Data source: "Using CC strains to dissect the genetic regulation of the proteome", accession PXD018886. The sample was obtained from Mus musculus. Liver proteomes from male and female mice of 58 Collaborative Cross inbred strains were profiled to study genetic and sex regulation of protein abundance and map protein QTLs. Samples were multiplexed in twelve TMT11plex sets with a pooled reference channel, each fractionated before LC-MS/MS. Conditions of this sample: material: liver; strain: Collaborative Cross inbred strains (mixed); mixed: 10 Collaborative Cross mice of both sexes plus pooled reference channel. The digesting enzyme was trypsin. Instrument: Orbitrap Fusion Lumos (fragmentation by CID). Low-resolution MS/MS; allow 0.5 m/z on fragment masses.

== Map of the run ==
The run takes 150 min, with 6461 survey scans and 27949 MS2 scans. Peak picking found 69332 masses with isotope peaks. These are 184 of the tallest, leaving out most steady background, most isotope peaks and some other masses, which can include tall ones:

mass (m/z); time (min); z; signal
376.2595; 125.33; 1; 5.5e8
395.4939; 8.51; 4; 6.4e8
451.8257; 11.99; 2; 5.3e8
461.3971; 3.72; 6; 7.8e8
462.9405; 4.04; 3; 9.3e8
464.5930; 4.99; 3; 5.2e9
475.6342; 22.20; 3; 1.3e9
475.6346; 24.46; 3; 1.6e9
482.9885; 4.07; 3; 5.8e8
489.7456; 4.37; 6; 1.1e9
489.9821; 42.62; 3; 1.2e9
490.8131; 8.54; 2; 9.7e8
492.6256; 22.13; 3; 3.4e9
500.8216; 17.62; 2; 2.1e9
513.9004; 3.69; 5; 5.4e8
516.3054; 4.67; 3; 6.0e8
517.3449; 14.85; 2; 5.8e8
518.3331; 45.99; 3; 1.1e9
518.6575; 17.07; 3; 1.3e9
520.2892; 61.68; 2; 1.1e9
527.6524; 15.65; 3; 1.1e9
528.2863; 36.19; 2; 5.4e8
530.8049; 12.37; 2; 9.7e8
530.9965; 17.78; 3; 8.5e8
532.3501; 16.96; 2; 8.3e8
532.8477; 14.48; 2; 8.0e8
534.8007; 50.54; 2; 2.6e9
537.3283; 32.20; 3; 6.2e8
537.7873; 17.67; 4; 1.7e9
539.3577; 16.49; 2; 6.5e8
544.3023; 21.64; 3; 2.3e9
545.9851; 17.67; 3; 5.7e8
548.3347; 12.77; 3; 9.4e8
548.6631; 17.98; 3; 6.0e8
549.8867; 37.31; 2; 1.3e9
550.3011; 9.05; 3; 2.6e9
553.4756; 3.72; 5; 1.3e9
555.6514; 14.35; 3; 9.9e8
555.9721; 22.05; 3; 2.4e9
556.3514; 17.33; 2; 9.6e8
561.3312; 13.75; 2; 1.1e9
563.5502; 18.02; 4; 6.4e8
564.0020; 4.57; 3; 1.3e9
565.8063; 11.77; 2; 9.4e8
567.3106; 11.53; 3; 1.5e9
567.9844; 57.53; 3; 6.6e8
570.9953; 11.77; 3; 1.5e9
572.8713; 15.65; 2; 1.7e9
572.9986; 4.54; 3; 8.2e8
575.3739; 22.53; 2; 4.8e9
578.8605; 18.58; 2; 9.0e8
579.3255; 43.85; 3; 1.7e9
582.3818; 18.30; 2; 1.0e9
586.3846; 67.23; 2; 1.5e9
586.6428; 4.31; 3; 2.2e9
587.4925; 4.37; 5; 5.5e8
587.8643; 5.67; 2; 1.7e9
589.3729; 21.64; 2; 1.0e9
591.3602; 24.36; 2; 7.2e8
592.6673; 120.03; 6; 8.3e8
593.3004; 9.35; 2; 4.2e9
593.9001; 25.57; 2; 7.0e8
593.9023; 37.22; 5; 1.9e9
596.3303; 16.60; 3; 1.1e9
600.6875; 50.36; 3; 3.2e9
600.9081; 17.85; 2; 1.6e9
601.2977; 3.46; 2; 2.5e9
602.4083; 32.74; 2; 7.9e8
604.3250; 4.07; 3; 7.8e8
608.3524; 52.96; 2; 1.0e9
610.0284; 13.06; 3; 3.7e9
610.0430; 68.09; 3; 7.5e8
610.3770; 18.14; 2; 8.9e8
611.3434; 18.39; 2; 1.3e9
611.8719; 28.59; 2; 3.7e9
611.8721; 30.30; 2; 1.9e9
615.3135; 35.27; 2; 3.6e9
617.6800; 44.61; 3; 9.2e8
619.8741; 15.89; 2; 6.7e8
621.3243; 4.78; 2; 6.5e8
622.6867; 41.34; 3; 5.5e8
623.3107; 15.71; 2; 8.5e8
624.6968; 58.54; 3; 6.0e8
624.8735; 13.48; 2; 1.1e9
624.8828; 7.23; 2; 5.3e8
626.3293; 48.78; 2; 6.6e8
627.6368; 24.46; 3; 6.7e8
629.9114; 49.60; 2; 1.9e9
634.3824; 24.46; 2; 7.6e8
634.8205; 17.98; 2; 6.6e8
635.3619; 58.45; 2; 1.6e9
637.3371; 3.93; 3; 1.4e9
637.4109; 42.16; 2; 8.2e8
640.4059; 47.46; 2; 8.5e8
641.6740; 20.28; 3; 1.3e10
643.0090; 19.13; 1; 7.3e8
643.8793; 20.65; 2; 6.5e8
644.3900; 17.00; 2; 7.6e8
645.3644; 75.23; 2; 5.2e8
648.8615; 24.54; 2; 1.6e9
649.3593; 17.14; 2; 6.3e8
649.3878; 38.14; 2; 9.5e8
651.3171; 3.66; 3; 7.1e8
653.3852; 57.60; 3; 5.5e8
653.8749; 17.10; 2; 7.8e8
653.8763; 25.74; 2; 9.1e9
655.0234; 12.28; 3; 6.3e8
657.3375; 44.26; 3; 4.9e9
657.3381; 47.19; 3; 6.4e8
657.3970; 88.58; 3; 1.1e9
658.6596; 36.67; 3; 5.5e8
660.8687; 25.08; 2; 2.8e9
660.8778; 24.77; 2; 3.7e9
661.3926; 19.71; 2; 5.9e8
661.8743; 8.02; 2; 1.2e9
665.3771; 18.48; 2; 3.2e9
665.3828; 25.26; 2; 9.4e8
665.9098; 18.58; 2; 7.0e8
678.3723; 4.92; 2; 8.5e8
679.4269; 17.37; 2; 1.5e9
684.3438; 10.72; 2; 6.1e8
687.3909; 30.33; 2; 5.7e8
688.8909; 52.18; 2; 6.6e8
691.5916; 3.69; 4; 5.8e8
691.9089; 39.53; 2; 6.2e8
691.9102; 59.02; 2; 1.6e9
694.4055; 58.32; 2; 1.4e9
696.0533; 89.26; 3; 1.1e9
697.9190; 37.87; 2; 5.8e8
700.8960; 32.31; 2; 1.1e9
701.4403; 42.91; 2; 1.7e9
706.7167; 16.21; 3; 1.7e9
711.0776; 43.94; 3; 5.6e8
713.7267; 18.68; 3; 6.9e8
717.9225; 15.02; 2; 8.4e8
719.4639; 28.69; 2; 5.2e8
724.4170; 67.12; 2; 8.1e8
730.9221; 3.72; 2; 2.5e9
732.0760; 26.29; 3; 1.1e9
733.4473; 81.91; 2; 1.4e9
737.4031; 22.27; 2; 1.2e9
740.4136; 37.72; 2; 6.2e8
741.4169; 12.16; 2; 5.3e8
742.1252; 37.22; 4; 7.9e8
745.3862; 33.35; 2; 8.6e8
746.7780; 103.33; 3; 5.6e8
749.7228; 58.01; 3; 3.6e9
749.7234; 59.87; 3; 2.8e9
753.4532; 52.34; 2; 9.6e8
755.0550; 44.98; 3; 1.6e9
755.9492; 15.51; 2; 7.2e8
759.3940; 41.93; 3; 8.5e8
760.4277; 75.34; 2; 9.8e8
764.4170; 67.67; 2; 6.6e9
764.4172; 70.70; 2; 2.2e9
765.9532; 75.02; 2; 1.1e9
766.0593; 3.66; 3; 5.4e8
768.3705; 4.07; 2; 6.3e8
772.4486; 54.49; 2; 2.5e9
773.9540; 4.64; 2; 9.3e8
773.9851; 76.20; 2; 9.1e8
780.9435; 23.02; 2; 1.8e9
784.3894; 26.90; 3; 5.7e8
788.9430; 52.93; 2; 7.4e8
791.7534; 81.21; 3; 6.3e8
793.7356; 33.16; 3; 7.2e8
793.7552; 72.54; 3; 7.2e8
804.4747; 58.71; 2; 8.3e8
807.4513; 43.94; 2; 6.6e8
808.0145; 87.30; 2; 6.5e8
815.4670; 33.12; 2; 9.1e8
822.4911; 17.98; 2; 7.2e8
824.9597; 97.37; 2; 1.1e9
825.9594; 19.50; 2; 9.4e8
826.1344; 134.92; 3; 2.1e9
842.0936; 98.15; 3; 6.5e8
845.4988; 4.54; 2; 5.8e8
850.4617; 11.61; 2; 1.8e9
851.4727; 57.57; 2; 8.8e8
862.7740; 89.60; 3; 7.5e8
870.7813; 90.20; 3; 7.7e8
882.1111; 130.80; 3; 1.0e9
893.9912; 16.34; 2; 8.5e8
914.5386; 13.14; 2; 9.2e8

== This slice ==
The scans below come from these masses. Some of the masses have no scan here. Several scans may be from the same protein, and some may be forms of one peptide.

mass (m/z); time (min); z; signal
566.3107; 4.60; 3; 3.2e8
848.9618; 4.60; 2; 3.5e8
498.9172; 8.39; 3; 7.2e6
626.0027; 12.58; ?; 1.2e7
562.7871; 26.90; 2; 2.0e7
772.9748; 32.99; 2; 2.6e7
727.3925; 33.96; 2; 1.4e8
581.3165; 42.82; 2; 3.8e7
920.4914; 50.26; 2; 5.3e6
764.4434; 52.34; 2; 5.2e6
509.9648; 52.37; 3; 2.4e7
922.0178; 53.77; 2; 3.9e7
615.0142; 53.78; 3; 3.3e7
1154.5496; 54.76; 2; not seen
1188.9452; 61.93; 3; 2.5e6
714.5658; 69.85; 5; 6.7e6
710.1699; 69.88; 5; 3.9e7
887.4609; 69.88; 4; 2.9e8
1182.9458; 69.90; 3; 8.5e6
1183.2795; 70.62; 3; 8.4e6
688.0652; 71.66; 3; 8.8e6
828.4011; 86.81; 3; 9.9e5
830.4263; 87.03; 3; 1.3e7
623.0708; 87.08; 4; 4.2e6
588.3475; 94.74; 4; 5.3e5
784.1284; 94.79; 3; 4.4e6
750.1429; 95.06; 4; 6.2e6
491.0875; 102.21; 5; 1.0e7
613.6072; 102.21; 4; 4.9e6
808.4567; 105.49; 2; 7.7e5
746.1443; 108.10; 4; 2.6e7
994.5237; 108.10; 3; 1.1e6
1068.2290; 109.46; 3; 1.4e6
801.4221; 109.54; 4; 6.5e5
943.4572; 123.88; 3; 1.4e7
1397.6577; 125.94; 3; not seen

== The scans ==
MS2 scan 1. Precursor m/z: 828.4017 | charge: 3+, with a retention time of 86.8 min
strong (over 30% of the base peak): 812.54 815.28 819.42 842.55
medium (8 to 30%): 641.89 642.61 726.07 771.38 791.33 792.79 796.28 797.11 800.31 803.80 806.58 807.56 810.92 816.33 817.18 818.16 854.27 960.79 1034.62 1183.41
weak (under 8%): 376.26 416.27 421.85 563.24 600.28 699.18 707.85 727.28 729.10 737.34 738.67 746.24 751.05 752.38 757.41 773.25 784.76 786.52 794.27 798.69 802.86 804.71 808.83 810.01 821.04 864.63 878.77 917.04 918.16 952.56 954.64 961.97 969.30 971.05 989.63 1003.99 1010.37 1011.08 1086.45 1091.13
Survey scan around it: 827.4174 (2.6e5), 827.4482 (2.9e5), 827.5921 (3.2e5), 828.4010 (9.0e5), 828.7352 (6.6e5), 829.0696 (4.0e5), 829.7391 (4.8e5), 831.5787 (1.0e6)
Sequence: [TMT6plex]-QAGNNQPFTLDDVQYM[Oxidation]IFH
Probability correct: 99%
Identified fragments: y3 (416.27) | y4 (563.24) | b4 (600.28) | b10-18^2 (641.89) | y5 (726.07) | b13-18^2 (806.58) | y13-18^2 (812.54) | b13^2 (815.28) | b6 (842.55) | y6 (854.27) | b15^2 (960.79) | b16^2 (1034.62) | b8 (1086.45) | b17^2 (1091.13) | y9 (1183.41)

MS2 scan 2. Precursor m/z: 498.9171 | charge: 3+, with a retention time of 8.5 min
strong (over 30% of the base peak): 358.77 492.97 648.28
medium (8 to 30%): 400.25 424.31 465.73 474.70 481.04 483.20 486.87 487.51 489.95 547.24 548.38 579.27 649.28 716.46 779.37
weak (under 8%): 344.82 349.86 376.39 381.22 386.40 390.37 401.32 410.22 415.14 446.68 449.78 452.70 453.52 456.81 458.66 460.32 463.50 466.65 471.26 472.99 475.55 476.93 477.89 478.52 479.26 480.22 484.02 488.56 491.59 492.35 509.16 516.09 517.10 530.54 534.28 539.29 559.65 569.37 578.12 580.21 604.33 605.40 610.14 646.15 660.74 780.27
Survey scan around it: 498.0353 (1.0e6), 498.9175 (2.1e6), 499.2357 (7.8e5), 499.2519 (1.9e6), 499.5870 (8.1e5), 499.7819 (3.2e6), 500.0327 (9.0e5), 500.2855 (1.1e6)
Sequence: [TMT6plex]-FSDHMTFPQR
Probability correct: 99%
Identified fragments: b4^2 (358.77) | y3 (400.25) | y3 M+1 (401.32) | b5^2 (424.31) | b6-18^2 (465.73) | b6^2 (474.70) | parent-18^3 (492.97) | y4 (547.24) | b3 (579.27) | b3 M+1 (580.21) | y5 (648.28) | y5 M+1 (649.28) | b4 (716.46) | y6 (779.37) | y6 M+1 (780.27)

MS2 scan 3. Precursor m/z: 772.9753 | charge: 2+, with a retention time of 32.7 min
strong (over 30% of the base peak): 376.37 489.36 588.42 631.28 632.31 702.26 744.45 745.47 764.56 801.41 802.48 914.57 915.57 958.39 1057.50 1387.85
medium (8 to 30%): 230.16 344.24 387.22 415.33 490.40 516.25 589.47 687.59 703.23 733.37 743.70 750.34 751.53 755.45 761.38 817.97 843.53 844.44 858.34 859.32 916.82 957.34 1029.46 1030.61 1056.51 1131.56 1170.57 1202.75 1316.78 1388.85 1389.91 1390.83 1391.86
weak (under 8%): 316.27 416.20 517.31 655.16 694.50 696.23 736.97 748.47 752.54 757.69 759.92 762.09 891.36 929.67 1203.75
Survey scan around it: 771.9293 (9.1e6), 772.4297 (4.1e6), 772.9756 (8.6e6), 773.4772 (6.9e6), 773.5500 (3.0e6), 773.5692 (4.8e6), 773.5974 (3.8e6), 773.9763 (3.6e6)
Sequence: [TMT6plex]-NATDAVGVVLK[TMT6plex]
Probability correct: 99%
Identified fragments: a1 (316.27) | b1 (344.24) | y1 (376.37) | a2 (387.22) | b2 (415.33) | y2 (489.36) | y2 M+1 (490.40) | b3 (516.25) | b3 M+1 (517.31) | y3 (588.42) | b4 (631.28) | y4 (687.59) | b5 (702.26) | y5 (744.45) | b6 (801.41) | y6 (843.53) | b7 (858.34) | y7 (914.57) | b8 (957.34) | y8 (1029.46) | b9 (1056.51)

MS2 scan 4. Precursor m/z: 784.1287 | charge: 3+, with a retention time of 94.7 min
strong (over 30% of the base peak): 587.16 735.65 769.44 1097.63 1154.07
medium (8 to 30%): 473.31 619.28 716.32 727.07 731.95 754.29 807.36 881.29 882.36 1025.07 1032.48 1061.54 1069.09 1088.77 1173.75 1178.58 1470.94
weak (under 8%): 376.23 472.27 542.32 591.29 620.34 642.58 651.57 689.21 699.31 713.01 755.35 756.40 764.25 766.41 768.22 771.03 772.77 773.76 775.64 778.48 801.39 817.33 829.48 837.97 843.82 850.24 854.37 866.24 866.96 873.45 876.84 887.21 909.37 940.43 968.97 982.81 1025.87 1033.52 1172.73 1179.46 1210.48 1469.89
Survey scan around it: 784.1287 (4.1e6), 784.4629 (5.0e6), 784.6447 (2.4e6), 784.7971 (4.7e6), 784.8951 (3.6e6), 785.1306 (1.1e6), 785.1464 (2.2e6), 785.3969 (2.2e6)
Sequence: [TMT6plex]-AGNFYVPAEPK[TMT6plex]LAFVIR
Probability correct: 99%
Identified fragments: b3 (472.27) | y8^2 (587.16) | b4 (619.28) | b4 M+1 (620.34) | y9^2 (651.57) | y11^2 (735.65) | a5 (754.29) | b5-18 (764.25) | b12^2 (873.45) | b6 (881.29) | b14^2 (982.81) | b15^2 or b8-17 (1032.48) | b16^2 (1088.77) | y8 (1172.73) | b9 (1178.58) | b9 M+1 (1179.46) | y11 (1469.89)

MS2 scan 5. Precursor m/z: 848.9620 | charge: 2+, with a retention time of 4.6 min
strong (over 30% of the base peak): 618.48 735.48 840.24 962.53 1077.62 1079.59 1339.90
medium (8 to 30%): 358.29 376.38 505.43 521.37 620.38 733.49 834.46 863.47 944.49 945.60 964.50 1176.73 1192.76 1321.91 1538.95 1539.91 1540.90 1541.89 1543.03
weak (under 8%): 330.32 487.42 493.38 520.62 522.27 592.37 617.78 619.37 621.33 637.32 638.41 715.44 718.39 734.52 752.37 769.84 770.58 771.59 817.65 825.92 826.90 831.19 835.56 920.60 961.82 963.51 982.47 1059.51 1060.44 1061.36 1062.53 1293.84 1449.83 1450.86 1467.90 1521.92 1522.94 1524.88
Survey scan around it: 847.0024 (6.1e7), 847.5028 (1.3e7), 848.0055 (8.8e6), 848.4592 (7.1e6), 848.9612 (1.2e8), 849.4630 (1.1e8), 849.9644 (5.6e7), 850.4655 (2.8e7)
Sequence: [TMT6plex]-QYVDQTDLEK[TMT6plex]
Probability correct: 99%
Identified fragments: a1 (330.32) | b1 (358.29) | y1 (376.38) | y2-18 (487.42) | a2 (493.38) | y2 (505.43) | b2 (521.37) | b2 M+1 (522.27) | a3 (592.37) | y3 (618.48) | y3 M+1 (619.37) | b3 (620.38) | b3 M+1 (621.33) | b4-17 (718.39) | y4 (733.49) | y4 M+1 (734.52) | b4 (735.48) | y5 (834.46) | parent-18^2 (840.24) | b5 (863.47) | y6-17 (945.60) | y6 (962.53) | y6 M+1 (963.51) | b6 (964.50) | b7-17 (1062.53) | y7 (1077.62) | b7 (1079.59) | y8 (1176.73) | b8 (1192.76) | y9 (1339.90)

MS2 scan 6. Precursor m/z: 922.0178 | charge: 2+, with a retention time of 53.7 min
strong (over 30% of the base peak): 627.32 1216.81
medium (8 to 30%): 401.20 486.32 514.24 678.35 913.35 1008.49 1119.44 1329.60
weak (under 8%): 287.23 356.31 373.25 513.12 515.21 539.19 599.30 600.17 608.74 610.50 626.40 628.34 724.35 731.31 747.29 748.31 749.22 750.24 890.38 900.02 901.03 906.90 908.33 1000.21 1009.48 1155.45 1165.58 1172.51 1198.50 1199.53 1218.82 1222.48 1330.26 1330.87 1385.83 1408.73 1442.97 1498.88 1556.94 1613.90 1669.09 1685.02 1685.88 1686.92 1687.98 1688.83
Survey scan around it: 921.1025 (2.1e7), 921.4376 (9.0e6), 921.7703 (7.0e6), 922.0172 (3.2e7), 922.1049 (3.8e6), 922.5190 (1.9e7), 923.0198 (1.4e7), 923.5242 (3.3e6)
Sequence: [TMT6plex]-GNILPPNTEGYIGIR
Probability correct: 99%
Identified fragments: a2 (373.25) | b2 (401.20) | a3 (486.32) | b3 (514.24) | b3 M+1 (515.21) | a4 (599.30) | y11^2 (608.74) | b4 (627.32) | b4 M+1 (628.34) | y6 (678.35) | a8 (1008.49) | y10 (1119.44) | b9 (1165.58) | y11-18 (1198.50) | y11-17 (1199.53) | y11 (1216.81) | y12 (1329.60) | y13 (1442.97) | b12 (1498.88) | b14 (1669.09)

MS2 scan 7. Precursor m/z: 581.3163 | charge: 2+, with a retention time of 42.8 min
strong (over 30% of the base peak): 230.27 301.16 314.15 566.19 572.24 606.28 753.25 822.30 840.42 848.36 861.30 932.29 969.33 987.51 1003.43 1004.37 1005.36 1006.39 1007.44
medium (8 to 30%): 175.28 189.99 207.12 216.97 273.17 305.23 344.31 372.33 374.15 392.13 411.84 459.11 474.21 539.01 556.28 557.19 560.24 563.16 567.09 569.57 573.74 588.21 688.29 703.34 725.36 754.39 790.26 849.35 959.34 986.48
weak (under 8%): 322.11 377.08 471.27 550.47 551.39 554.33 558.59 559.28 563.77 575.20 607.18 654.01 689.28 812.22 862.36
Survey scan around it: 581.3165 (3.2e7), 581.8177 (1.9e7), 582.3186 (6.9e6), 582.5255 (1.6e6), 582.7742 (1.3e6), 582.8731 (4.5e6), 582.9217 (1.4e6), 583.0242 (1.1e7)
Sequence: [TMT6plex]-AASFFSFR
Probability correct: 99%
Identified fragments: y1 (175.28) | a1 (273.17) | b1 (301.16) | y2 (322.11) | a2 (344.31) | b2 (372.33) | y3-17 (392.13) | b3 (459.11) | y4 (556.28) | parent-18^2 (572.24) | b4-18 (588.21) | b4 (606.28) | b4 M+1 (607.18) | y5 (703.34) | a5 (725.36) | b5 (753.25) | b5 M+1 (754.39) | y6 (790.26) | b6-18 (822.30) | b6 (840.42) | y7 (861.30) | y7 M+1 (862.36) | b7 (987.51)

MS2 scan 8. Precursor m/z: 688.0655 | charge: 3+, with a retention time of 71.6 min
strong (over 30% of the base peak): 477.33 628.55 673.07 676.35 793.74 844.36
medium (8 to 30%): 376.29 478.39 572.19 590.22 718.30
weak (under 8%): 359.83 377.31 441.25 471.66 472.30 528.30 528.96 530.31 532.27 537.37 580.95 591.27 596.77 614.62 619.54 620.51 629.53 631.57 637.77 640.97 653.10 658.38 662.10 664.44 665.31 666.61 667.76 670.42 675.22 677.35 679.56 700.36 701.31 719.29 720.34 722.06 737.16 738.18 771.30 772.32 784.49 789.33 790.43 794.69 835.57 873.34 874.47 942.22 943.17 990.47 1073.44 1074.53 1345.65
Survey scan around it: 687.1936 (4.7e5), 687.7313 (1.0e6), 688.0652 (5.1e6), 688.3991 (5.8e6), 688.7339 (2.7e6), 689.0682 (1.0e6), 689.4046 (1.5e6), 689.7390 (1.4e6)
Sequence: [TMT6plex]-AIDDASASISLAQLTK[TMT6plex]
Probability correct: 99%
Identified fragments: y1 (376.29) | y1 M+1 (377.31) | b8-18^2 (471.66) | y2 (477.33) | y2 M+1 (478.39) | b9-18^2 (528.30) | b9^2 (537.37) | y3-18 or b10-18^2 (572.19) | b10^2 (580.95) | y3 (590.22) | y3 M+1 (591.27) | b11-18^2 (628.55) | b12^2 (673.07) | y4-18 (700.36) | y4 (718.30) | y4 M+1 (719.29) | y5-18 (771.30) | y5-17 (772.32) | y5 (789.33) | y5 M+1 (790.43) | b14^2 (793.74) | b15^2 (844.36) | b7 (873.34) | b9 (1073.44)

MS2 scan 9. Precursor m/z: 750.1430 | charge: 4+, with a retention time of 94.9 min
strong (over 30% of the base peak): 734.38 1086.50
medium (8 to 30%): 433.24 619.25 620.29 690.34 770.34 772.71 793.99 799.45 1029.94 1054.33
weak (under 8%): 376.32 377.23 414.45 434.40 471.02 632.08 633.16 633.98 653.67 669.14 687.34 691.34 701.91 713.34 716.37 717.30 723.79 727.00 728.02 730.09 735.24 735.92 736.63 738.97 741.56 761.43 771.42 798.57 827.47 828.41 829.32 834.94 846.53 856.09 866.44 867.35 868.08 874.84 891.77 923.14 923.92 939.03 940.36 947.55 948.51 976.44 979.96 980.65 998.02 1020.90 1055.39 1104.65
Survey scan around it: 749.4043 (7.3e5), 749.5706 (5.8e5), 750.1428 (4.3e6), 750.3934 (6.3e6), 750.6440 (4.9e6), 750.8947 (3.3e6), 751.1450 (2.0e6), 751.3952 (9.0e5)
Sequence: [TMT6plex]-M[Oxidation]LPELFQC[Carbamidomethyl]HGSADNLVLHAWGK[TMT6plex]
Probability correct: 99%
Identified fragments: y1 (376.32) | y2 (433.24) | y2 M+1 (434.40) | y3 (619.25) | y3 M+1 (620.29) | y4 (690.34) | b4 (716.37) | y11^2 (727.00) | y12^2 or b18^3 (770.34) | b19^3 (793.99) | y5 (827.47) | y5 M+1 (828.41) | b5 (829.32) | b13^2 (866.44) | y6 (940.36) | y15^2 (947.55) | b15^2 (979.96) | b16^2 (1029.94) | b17^2 or b7-18 (1086.50)

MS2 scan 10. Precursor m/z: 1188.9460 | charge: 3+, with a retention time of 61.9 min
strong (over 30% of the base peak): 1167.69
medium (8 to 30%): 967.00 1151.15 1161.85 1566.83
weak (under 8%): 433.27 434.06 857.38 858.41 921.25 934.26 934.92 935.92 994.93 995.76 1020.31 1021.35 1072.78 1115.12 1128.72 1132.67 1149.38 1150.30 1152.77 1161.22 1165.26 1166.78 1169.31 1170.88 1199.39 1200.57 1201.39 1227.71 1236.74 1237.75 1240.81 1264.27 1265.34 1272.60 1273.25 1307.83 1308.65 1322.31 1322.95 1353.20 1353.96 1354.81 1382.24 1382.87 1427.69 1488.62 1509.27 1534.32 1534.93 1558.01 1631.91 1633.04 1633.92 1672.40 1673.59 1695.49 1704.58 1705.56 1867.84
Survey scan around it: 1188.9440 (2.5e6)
Sequence: [TMT6plex]-GTHM[Oxidation]ENAYDFYK[TMT6plex]PNLASEYPLVDGK[TMT6plex] via the M+2 peak
Probability correct: 80%
Lower-ranked matches: [TMT6plex]-GTHM[Oxidation]EN[Deamidated]AYDFYK[TMT6plex]PNLASEYPLVDGK[TMT6plex] via the M+1 peak, 10%
The 1 Da shift has two readings: isotope or deamidation.
Identified fragments for the leading candidate: y2 (433.27) | y6 (857.38) | y6 M+1 (858.41) | y16^2 (1150.30) | y12 (1534.93) | y13 (1631.91)

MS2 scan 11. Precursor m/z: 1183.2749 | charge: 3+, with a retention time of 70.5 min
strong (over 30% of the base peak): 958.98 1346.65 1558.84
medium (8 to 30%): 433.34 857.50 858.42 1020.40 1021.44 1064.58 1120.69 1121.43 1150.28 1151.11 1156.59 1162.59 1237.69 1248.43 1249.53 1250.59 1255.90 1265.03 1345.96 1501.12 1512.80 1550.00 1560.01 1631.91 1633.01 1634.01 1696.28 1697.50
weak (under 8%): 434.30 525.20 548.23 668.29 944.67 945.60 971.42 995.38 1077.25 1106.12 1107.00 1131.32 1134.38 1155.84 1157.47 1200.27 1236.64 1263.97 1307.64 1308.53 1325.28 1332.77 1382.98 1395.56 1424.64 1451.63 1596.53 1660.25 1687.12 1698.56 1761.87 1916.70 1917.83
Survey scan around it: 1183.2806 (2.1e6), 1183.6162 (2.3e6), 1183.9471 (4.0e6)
Sequence: [TMT6plex]-GTHMEN[Deamidated]AYDFYK[TMT6plex]PNLASEYPLVDGK[TMT6plex]
Probability correct: 75%
Lower-ranked matches: none of these, 25%
Identified fragments: y2 (433.34) | y2 M+1 (434.30) | b3 (525.20) | y3 (548.23) | y6 (857.50) | y6 M+1 (858.42) | b12^2 (958.98) | b7 (971.42) | b14^2 (1064.58) | b15^2 (1121.43) | b8 (1134.38) | y16^2 (1150.28) | b16^2 (1156.59) | b17^2 (1200.27) | y9 (1236.64) | b9 (1249.53) | b9 M+1 (1250.59) | b18-18^2 (1255.90) | b18^2 (1265.03) | y10 (1307.64) | y10 M+1 (1308.53) | b19^2 (1345.96) | b22^2 (1501.12) | y13 (1631.91) | y13 M+1 (1633.01)

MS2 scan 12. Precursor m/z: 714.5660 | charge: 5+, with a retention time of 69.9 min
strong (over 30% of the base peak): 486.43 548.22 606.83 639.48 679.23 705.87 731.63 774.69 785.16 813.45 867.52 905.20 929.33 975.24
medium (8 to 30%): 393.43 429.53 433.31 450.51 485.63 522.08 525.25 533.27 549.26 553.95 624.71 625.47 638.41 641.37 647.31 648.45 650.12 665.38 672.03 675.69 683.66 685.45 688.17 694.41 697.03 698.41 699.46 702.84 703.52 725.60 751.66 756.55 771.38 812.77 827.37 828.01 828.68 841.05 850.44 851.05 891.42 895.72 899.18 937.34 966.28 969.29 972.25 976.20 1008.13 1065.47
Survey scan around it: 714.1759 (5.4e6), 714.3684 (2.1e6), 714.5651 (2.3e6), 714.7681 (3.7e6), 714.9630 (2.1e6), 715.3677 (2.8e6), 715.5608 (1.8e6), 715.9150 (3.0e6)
Sequence: [TMT6plex]-GTHMENAYDFYK[TMT6plex]PNLASEYPLVDGK[TMT6plex] with a sodium ion in place of a proton (+21.982 Da); the site is not settled
Probability correct: 90%
Identified fragments: y2 (433.31) | b7^2 (485.63) | b3 (525.25) | y3 (548.22) | y3 M+1 (549.26) | b9^2 (624.71) | b12^3 (639.48) | y4 (647.31) | y4 M+1 (648.45) | b10^2 (698.41) | y16^3 (774.69) | b5 (785.16) | y13^2 (827.37)

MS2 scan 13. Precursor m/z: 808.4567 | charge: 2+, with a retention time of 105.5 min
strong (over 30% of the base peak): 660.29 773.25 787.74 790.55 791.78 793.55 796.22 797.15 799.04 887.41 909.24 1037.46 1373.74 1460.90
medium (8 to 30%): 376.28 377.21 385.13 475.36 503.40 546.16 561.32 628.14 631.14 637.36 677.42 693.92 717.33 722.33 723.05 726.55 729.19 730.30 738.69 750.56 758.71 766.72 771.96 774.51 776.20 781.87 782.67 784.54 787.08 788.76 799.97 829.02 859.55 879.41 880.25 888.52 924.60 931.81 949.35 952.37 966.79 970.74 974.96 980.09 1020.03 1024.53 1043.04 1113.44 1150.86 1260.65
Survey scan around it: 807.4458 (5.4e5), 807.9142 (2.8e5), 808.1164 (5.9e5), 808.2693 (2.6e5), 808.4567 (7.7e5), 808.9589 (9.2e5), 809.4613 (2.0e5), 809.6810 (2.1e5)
Sequence: [TMT6plex]-AFIVLNPEFLSH
Probability correct: 99%
Identified fragments: b3 (561.32) | b4 (660.29) | y6 (729.19) | y6 M+1 (730.30) | b5 (773.25) | parent-18^2 (799.04) | b6 (887.41) | b6 M+1 (888.52) | b8 (1113.44) | b9 (1260.65) | b10 (1373.74) | b11 (1460.90)

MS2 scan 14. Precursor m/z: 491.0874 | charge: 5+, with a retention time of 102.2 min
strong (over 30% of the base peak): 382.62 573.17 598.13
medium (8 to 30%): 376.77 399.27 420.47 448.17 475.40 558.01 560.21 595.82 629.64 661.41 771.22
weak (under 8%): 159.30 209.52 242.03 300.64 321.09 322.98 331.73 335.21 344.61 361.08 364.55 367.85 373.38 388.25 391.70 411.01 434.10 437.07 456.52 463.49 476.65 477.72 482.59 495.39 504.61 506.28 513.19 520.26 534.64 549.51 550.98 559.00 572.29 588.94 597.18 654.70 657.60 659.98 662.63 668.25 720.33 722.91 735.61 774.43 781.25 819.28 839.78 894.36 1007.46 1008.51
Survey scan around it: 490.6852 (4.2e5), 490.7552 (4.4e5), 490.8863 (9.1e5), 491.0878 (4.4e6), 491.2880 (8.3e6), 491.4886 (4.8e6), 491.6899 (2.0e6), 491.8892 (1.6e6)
Sequence: [TMT6plex]-HDWLILHIPDAHLWVK[TMT6plex]
Probability correct: 99%
Identified fragments: b7^3 or b4-18^2 (382.62) | y8^3 (399.27) | b5^2 (448.17) | y2 (475.40) | y12^3 (558.01) | b12^3 (560.21) | b7^2 (573.17) | y13^3 (595.82) | y8^2 (598.13) | b8^2 (629.64) | y9^2 (654.70) | y3 (661.41) | b10^2 (735.61) | b11^2 (771.22) | y4 (774.43) | b6 (1007.46) | b6 M+1 (1008.51)

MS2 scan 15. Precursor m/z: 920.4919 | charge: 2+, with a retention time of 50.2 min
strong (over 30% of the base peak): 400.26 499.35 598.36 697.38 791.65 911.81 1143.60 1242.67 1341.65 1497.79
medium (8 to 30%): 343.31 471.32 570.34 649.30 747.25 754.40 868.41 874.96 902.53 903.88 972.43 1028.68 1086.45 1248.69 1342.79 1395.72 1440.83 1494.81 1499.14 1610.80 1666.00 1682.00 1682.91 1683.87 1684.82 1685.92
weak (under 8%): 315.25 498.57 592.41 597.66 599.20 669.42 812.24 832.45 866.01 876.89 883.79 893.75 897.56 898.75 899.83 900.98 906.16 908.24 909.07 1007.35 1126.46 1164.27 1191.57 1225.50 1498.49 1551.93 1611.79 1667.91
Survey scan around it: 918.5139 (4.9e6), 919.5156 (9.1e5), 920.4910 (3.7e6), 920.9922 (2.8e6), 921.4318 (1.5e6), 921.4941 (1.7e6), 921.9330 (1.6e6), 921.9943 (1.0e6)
Sequence: [TMT6plex]-IGVVVGNC[Carbamidomethyl]YGFVGNR
Probability correct: 99%
Identified fragments: a1 (315.25) | b1 (343.31) | b2 (400.26) | a3 (471.32) | b3 (499.35) | a4 (570.34) | y5 (592.41) | b4 (598.36) | b4 M+1 (599.20) | y6 (649.30) | a5 (669.42) | b5 (697.38) | b6 (754.40) | y7 (812.24) | b7 (868.41) | parent-18^2 (911.81) | y8 (972.43) | b8 (1028.68) | y9 (1086.45) | y10-17 (1126.46) | y10 (1143.60) | b9 (1191.57) | y11-17 (1225.50) | y11 (1242.67) | b10 (1248.69) | y12 (1341.65) | y12 M+1 (1342.79) | b11 (1395.72) | y13 (1440.83) | b12 (1494.81) | y14 (1497.79) | b13 (1551.93) | b14 (1666.00)

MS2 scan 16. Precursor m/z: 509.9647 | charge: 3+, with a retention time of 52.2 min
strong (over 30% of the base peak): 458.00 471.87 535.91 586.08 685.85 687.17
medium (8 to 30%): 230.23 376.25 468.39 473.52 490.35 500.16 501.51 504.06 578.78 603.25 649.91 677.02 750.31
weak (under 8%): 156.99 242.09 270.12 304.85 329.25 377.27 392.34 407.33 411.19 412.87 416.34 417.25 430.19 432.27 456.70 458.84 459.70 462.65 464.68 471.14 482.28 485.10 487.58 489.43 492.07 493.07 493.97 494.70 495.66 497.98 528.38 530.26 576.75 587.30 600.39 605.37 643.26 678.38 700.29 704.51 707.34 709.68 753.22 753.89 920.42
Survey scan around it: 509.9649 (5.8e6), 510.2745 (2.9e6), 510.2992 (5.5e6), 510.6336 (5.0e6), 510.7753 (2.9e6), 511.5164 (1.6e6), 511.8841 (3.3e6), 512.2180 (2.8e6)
Sequence: [TMT6plex]-VEFVSELPK[TMT6plex] + a sodium ion in place of a proton (+21.982 Da) (site open)
Probability correct: 90%
Identified fragments: b1 (329.25) | y1 (376.25) | y5^2 (412.87) | a2 (430.19) | b2 (458.00) | b2 M+1 (458.84) | b6^2 (471.87) | parent-18^3 (504.06) | b7^2 (528.38) | y7^2 (535.91) | b8^2 (576.75) | y3 (586.08) | y8^2 (600.39) | b3 (605.37)

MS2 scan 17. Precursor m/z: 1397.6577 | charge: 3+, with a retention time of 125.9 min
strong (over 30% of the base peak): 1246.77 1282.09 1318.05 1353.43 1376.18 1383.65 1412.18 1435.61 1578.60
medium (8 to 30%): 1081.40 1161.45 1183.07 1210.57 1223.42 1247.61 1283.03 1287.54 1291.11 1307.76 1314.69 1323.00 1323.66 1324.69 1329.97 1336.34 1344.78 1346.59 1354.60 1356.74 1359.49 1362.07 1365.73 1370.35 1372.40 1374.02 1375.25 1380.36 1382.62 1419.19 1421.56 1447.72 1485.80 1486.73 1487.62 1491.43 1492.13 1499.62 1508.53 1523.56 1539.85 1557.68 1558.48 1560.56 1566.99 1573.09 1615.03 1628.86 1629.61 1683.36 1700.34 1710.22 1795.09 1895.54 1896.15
Sequence: [TMT6plex]-RSPLTIC[Carbamidomethyl]YPEYTGSNTYEEAAAYIQ[Deamidated]C[Carbamidomethyl]QFEDLNR via the M+1 peak
Probability correct: 20%
Lower-ranked matches: [TMT6plex]-RSPLTIC[Carbamidomethyl]YPEYTGSN[Deamidated]TYEEAAAYIQC[Carbamidomethyl]QFEDLNR via the M+1 peak, 10%; [TMT6plex]-RSPLTIC[Carbamidomethyl]YPEYTGSNTYEEAAAYIQC[Carbamidomethyl]QFEDLN[Deamidated]R via the M+1 peak, 10%; [TMT6plex]-RSPLTIC[Carbamidomethyl]YPEYTGSNTYEEAAAYIQC[Carbamidomethyl]QFEDLNR via the M+2 peak, 10%; none of these, 50%
The 1 Da shift has two readings: isotope or deamidation.
Identified fragments for the leading candidate: y8 (1081.40) | y9 (1210.57) | b20^2 (1282.09) | y22^2 (1291.11) | y10 (1323.66) | y10 M+1 (1324.69) | y25^2 (1485.80) | y11 (1486.73) | y12 (1557.68) | y13 (1628.86)

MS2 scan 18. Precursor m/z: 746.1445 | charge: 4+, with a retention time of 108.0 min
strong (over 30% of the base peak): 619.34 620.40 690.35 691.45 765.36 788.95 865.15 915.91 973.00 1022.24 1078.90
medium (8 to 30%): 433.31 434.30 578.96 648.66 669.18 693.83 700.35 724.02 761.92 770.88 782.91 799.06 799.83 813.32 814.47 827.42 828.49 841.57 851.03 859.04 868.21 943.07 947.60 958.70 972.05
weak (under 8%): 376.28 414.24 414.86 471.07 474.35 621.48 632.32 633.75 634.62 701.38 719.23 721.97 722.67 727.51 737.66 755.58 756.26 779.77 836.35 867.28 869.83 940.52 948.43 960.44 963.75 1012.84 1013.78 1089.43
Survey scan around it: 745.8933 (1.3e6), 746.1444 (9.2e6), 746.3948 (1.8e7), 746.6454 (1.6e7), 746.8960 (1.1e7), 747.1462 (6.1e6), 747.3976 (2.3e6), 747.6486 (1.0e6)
Compared with scan 9, this peptide measures about 15.99 Da lighter. Recurring here: scan 9's y1, y2, y3, y4, y5, y6 and y15^2. Moved by the same mass, divided by the ion's charge: that scan's b4 to 700.35, b5 to 813.32, b15^2 to 972.05.
Sequence: [TMT6plex]-MLPELFQC[Carbamidomethyl]HGSADNLVLHAWGK[TMT6plex]
Probability correct: 99%
Identified fragments: y1 (376.28) | y5^2 (414.24) | y2 (433.31) | y2 M+1 (434.30) | b2 (474.35) | y14^3 (578.96) | y3 (619.34) | y3 M+1 (620.40) | y4 (690.35) | b9^2 (693.83) | b4 (700.35) | b4 M+1 (701.38) | b10^2 (721.97) | y17^3 (724.02) | b11^2 (765.36) | y12^2 (770.88) | y13^2 (799.06) | b5 (813.32) | b5 M+1 (814.47) | y5 (827.42) | y5 M+1 (828.49) | b14^2 (915.91) | y6 (940.52) | y15^2 (947.60) | b6 (960.44) | b15^2 (972.05)

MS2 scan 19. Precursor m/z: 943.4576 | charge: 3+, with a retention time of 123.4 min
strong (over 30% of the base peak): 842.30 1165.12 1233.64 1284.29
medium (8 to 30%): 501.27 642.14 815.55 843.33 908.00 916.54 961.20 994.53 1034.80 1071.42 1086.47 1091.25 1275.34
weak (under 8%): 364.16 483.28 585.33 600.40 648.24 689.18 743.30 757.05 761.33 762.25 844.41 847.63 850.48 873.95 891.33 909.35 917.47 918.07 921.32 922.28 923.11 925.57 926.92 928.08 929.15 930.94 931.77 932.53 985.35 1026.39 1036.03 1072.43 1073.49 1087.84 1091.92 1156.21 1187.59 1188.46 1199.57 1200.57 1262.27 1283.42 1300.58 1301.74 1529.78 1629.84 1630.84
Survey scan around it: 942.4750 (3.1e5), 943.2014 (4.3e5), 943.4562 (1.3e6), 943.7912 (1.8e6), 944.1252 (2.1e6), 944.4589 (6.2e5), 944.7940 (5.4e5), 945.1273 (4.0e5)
Against scan 1, this peptide measures about 345.17 Da heavier. Shared peaks include that scan's b6, b8, b13^2, b15^2, b16^2 and b17^2. Shifted by that mass: that scan's y3 to 761.33 (y6 here), y5 to 1071.42 (y8 here), y6 to 1199.57 (y9 here).
Sequence: [TMT6plex]-QAGNNQPFTLDDVQYM[Oxidation]IFHTPF
Probability correct: 99%
Identified fragments: y3 (364.16) | y4 (501.27) | y5 (648.24) | y6-18 (743.30) | y6 (761.33) | y6 M+1 (762.25) | b13^2 (815.55) | b6 (842.30) | b6 M+1 (843.33) | b7-18 (921.32) | b15^2 (961.20) | b16^2 (1034.80) | y8 (1071.42) | y8 M+1 (1072.43) | b8 (1086.47) | b17^2 (1091.25) | b9 (1187.59) | y9 (1199.57) | y20^2 (1200.57) | b20-17^2 (1275.34) | b10 (1300.58) | b10 M+1 (1301.74) | b13 (1629.84) | b13 M+1 (1630.84)

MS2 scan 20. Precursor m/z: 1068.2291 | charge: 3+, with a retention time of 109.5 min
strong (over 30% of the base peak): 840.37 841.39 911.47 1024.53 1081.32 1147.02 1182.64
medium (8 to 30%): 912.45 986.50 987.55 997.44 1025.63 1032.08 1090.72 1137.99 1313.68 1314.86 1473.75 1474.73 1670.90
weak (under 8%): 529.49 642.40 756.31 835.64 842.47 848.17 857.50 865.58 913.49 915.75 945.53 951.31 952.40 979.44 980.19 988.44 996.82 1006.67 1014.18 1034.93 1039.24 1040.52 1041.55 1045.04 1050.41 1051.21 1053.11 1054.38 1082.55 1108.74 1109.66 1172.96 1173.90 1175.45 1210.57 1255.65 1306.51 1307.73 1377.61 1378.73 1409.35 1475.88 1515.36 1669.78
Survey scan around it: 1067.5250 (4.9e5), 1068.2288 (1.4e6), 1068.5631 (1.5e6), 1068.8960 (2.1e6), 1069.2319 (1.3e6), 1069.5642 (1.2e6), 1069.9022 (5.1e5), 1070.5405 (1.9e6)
Sequence: [TMT6plex]-SLVLNTEPTEC[Carbamidomethyl]PVC[Carbamidomethyl]YSVLAPGEAVVLR
Probability correct: 90%
Identified fragments: b4 (642.40) | b5 (756.31) | y8 (840.37) | y8 M+1 (841.39) | b6 (857.50) | y16^2 (865.58) | y9 (911.47) | y9 M+1 (912.45) | y17^2 (945.53) | b7 (986.50) | b7 M+1 (987.55) | b15^2 (997.44) | y10 (1024.53) | y10 M+1 (1025.63) | b16^2 (1040.52) | b17-18^2 (1081.32) | b18-18^2 or b18-17^2 (1137.99) | b18^2 (1147.02) | y12 (1210.57) | b10 (1313.68) | b10 M+1 (1314.86) | b11 (1473.75) | b11 M+1 (1474.73) | b13 (1669.78)

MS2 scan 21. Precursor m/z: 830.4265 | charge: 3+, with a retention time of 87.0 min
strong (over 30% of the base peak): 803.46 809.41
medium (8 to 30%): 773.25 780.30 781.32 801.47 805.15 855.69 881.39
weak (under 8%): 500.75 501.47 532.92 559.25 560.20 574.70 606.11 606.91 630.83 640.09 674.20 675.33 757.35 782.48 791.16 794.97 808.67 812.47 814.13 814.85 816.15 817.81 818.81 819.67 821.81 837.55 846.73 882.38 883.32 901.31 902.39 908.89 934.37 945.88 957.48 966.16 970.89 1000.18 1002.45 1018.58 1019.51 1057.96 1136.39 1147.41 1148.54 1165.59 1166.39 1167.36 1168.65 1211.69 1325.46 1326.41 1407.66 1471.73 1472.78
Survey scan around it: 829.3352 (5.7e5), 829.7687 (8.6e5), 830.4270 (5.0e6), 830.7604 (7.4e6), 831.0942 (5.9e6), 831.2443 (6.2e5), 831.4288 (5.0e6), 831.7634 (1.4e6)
Sequence: [TMT6plex]-TLDDVQYM[Oxidation]IFHTPFC[Carbamidomethyl]K[TMT6plex]
Probability correct: 99%
Identified fragments: b3 (559.25) | b3 M+1 (560.20) | b4 (674.20) | b4 M+1 (675.33) | b5 (773.25) | y4 (780.30) | y4 M+1 (781.32) | y10^2 (794.97) | b11^2 (805.15) | b12^2 (855.69) | y5 (881.39) | y5 M+1 (882.38) | b6 (901.31) | b6 M+1 (902.39) | b10 (1471.73)

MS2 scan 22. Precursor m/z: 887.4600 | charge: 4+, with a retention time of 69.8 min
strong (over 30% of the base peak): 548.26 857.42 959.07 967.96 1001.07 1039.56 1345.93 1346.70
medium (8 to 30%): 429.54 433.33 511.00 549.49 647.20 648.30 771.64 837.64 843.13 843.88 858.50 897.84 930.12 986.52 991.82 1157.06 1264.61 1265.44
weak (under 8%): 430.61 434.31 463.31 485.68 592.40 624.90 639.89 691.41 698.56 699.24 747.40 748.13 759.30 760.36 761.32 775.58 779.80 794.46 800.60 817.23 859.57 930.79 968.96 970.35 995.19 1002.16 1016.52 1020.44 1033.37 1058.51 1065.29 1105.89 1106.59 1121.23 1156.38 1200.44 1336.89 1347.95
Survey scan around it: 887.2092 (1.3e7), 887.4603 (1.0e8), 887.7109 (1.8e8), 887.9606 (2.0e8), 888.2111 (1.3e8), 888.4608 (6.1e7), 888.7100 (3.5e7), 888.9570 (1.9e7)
Relative to scan 12, this peptide measures about 21.98 Da lighter. The peaks in common include that scan's b7^2, b9^2, y2, y3 and y4.
Sequence: [TMT6plex]-GTHMENAYDFYK[TMT6plex]PNLASEYPLVDGK[TMT6plex]
Probability correct: 99%
Identified fragments: y6^2 (429.54) | y2 (433.33) | y2 M+1 (434.31) | b7^2 (485.68) | y7^2 (511.00) | y3 (548.26) | b9^2 (624.90) | y4 (647.20) | y4 M+1 (648.30) | b11^2 (779.80) | b18^3 (843.13) | y6 (857.42) | y6 M+1 (858.50) | b20^3 (930.12) | b7 (970.35) | y14-17^2 or y14-18^2 (986.52) | y14^2 (995.19) | y7 (1020.44) | b18^2 (1264.61) | b19^2 (1345.93)

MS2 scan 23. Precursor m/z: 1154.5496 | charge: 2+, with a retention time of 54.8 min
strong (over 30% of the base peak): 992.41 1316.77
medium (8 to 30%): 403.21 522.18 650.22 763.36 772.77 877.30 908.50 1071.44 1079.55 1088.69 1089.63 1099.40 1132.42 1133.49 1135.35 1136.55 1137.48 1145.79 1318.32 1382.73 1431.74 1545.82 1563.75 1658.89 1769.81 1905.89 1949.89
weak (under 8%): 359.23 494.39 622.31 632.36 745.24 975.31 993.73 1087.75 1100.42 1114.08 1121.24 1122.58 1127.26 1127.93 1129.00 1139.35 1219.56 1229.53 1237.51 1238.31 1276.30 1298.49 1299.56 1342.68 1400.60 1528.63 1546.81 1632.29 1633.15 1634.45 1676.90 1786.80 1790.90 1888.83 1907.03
Sequence: [TMT6plex]-EYQLNDSASYYLNDLDR
Probability correct: 99%
Identified fragments: b1 (359.23) | y3 (403.21) | a2 (494.39) | b2 (522.18) | a3 (622.31) | b3 (650.22) | b4 (763.36) | b5 (877.30) | y7 (908.50) | b6 (992.41) | y8 (1071.44) | b7 (1079.55) | a8 (1122.58) | b8-18 (1132.42) | parent-18^2 (1145.79) | b9-18 (1219.56) | y10 (1229.53) | b9 (1237.51) | y11-18 (1298.49) | y11-17 (1299.56) | y11 (1316.77) | b10-18 (1382.73) | b10 (1400.60) | y12 (1431.74) | y13-17 (1528.63) | y13 or b11-18 (1545.82) | b11 (1563.75) | y14 or b12-18 (1658.89) | b12 (1676.90) | y15-17 (1769.81) | y15 (1786.80) | b13 (1790.90) | b14-17 (1888.83) | b14 (1905.89) | b14 M+1 (1907.03) | y16 (1949.89)

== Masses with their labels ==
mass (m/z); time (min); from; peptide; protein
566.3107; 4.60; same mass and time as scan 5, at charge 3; [TMT6plex]-QYVDQTDLEK[TMT6plex]; Hmgcs2
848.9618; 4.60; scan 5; [TMT6plex]-QYVDQTDLEK[TMT6plex]; Hmgcs2
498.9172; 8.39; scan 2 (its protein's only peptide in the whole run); [TMT6plex]-FSDHMTFPQR; Ugt1a6 (rests on one peptide)
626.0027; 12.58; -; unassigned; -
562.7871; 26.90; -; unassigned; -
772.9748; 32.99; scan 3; [TMT6plex]-NATDAVGVVLK[TMT6plex]; Dap3
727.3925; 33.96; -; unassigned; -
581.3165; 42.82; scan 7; [TMT6plex]-AASFFSFR; Hmgcs2
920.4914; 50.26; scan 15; [TMT6plex]-IGVVVGNC[Carbamidomethyl]YGFVGNR; Ehhadh
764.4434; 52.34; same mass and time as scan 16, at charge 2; [TMT6plex]-VEFVSELPK[TMT6plex] + a sodium ion in place of a proton (+21.982 Da) (site open); Acsm1
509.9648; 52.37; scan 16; [TMT6plex]-VEFVSELPK[TMT6plex] with a sodium ion in place of a proton (+21.982 Da) (unlocalised); Acsm1
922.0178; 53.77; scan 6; [TMT6plex]-GNILPPNTEGYIGIR; Acsm1
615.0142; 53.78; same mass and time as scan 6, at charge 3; [TMT6plex]-GNILPPNTEGYIGIR; Acsm1
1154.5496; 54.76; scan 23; [TMT6plex]-EYQLNDSASYYLNDLDR; Gnai3
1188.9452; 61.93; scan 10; [TMT6plex]-GTHM[Oxidation]ENAYDFYK[TMT6plex]PNLASEYPLVDGK[TMT6plex] via the M+2 peak (uncertain); Hmgcs2
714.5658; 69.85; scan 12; [TMT6plex]-GTHMENAYDFYK[TMT6plex]PNLASEYPLVDGK[TMT6plex] and a sodium ion in place of a proton (+21.982 Da), position not fixed by the fragments; Hmgcs2
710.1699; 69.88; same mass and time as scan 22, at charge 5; [TMT6plex]-GTHMENAYDFYK[TMT6plex]PNLASEYPLVDGK[TMT6plex]; Hmgcs2
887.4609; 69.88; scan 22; [TMT6plex]-GTHMENAYDFYK[TMT6plex]PNLASEYPLVDGK[TMT6plex]; Hmgcs2
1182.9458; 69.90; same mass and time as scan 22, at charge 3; [TMT6plex]-GTHMENAYDFYK[TMT6plex]PNLASEYPLVDGK[TMT6plex]; Hmgcs2
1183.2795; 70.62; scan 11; [TMT6plex]-GTHMEN[Deamidated]AYDFYK[TMT6plex]PNLASEYPLVDGK[TMT6plex] (uncertain); Hmgcs2, if the peptide is right
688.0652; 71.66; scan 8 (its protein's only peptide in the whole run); [TMT6plex]-AIDDASASISLAQLTK[TMT6plex]; Rbbp6 (rests on one peptide)
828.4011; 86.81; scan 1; [TMT6plex]-QAGNNQPFTLDDVQYM[Oxidation]IFH; Hmgcs2
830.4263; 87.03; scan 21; [TMT6plex]-TLDDVQYM[Oxidation]IFHTPFC[Carbamidomethyl]K[TMT6plex]; Hmgcs2
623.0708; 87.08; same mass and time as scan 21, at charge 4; [TMT6plex]-TLDDVQYM[Oxidation]IFHTPFC[Carbamidomethyl]K[TMT6plex]; Hmgcs2
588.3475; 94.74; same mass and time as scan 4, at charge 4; [TMT6plex]-AGNFYVPAEPK[TMT6plex]LAFVIR; Rpl7
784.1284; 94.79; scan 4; [TMT6plex]-AGNFYVPAEPK[TMT6plex]LAFVIR; Rpl7
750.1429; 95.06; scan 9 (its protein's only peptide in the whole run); [TMT6plex]-M[Oxidation]LPELFQC[Carbamidomethyl]HGSADNLVLHAWGK[TMT6plex]; Lyplal1 (rests on one peptide)
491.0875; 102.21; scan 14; [TMT6plex]-HDWLILHIPDAHLWVK[TMT6plex]; Dap3
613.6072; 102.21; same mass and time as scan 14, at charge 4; [TMT6plex]-HDWLILHIPDAHLWVK[TMT6plex]; Dap3
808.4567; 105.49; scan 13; [TMT6plex]-AFIVLNPEFLSH; Acsm1
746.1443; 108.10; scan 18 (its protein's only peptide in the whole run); [TMT6plex]-MLPELFQC[Carbamidomethyl]HGSADNLVLHAWGK[TMT6plex]; Lyplal1 (rests on one peptide)
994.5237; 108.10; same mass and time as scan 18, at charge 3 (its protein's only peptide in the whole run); [TMT6plex]-MLPELFQC[Carbamidomethyl]HGSADNLVLHAWGK[TMT6plex]; Lyplal1 (rests on one peptide)
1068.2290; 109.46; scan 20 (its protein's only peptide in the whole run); [TMT6plex]-SLVLNTEPTEC[Carbamidomethyl]PVC[Carbamidomethyl]YSVLAPGEAVVLR; Rbck1 (rests on one peptide)
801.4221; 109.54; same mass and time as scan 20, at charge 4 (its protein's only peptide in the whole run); [TMT6plex]-SLVLNTEPTEC[Carbamidomethyl]PVC[Carbamidomethyl]YSVLAPGEAVVLR; Rbck1 (rests on one peptide)
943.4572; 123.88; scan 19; [TMT6plex]-QAGNNQPFTLDDVQYM[Oxidation]IFHTPF; Hmgcs2
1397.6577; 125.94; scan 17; [TMT6plex]-RSPLTIC[Carbamidomethyl]YPEYTGSNTYEEAAAYIQ[Deamidated]C[Carbamidomethyl]QFEDLNR via the M+1 peak (only a guess); Gnai3, if the peptide is right

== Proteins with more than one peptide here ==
- Scans 1, 5, 7, 10, 12, 19, 21 and 22: 6 peptides of Hydroxymethylglutaryl-CoA synthase, mitochondrial (Hmgcs2, P54869). These scans cover residues 66-75, 232-256, 283-306 and 417-424 of its 508 residues. Scan 11 may belong here too.
- Scans 3 and 14: 2 peptides of Small ribosomal subunit protein mS29 (Dap3, Q9ER88). These scans cover residues 141-156 and 228-238 of its 391 residues.
- Scans 6, 13 and 16: 3 peptides of Acyl-coenzyme A synthetase ACSM1, mitochondrial (Acsm1, Q91VA0). These scans cover residues 401-415, 509-520 and 546-554 of its 573 residues.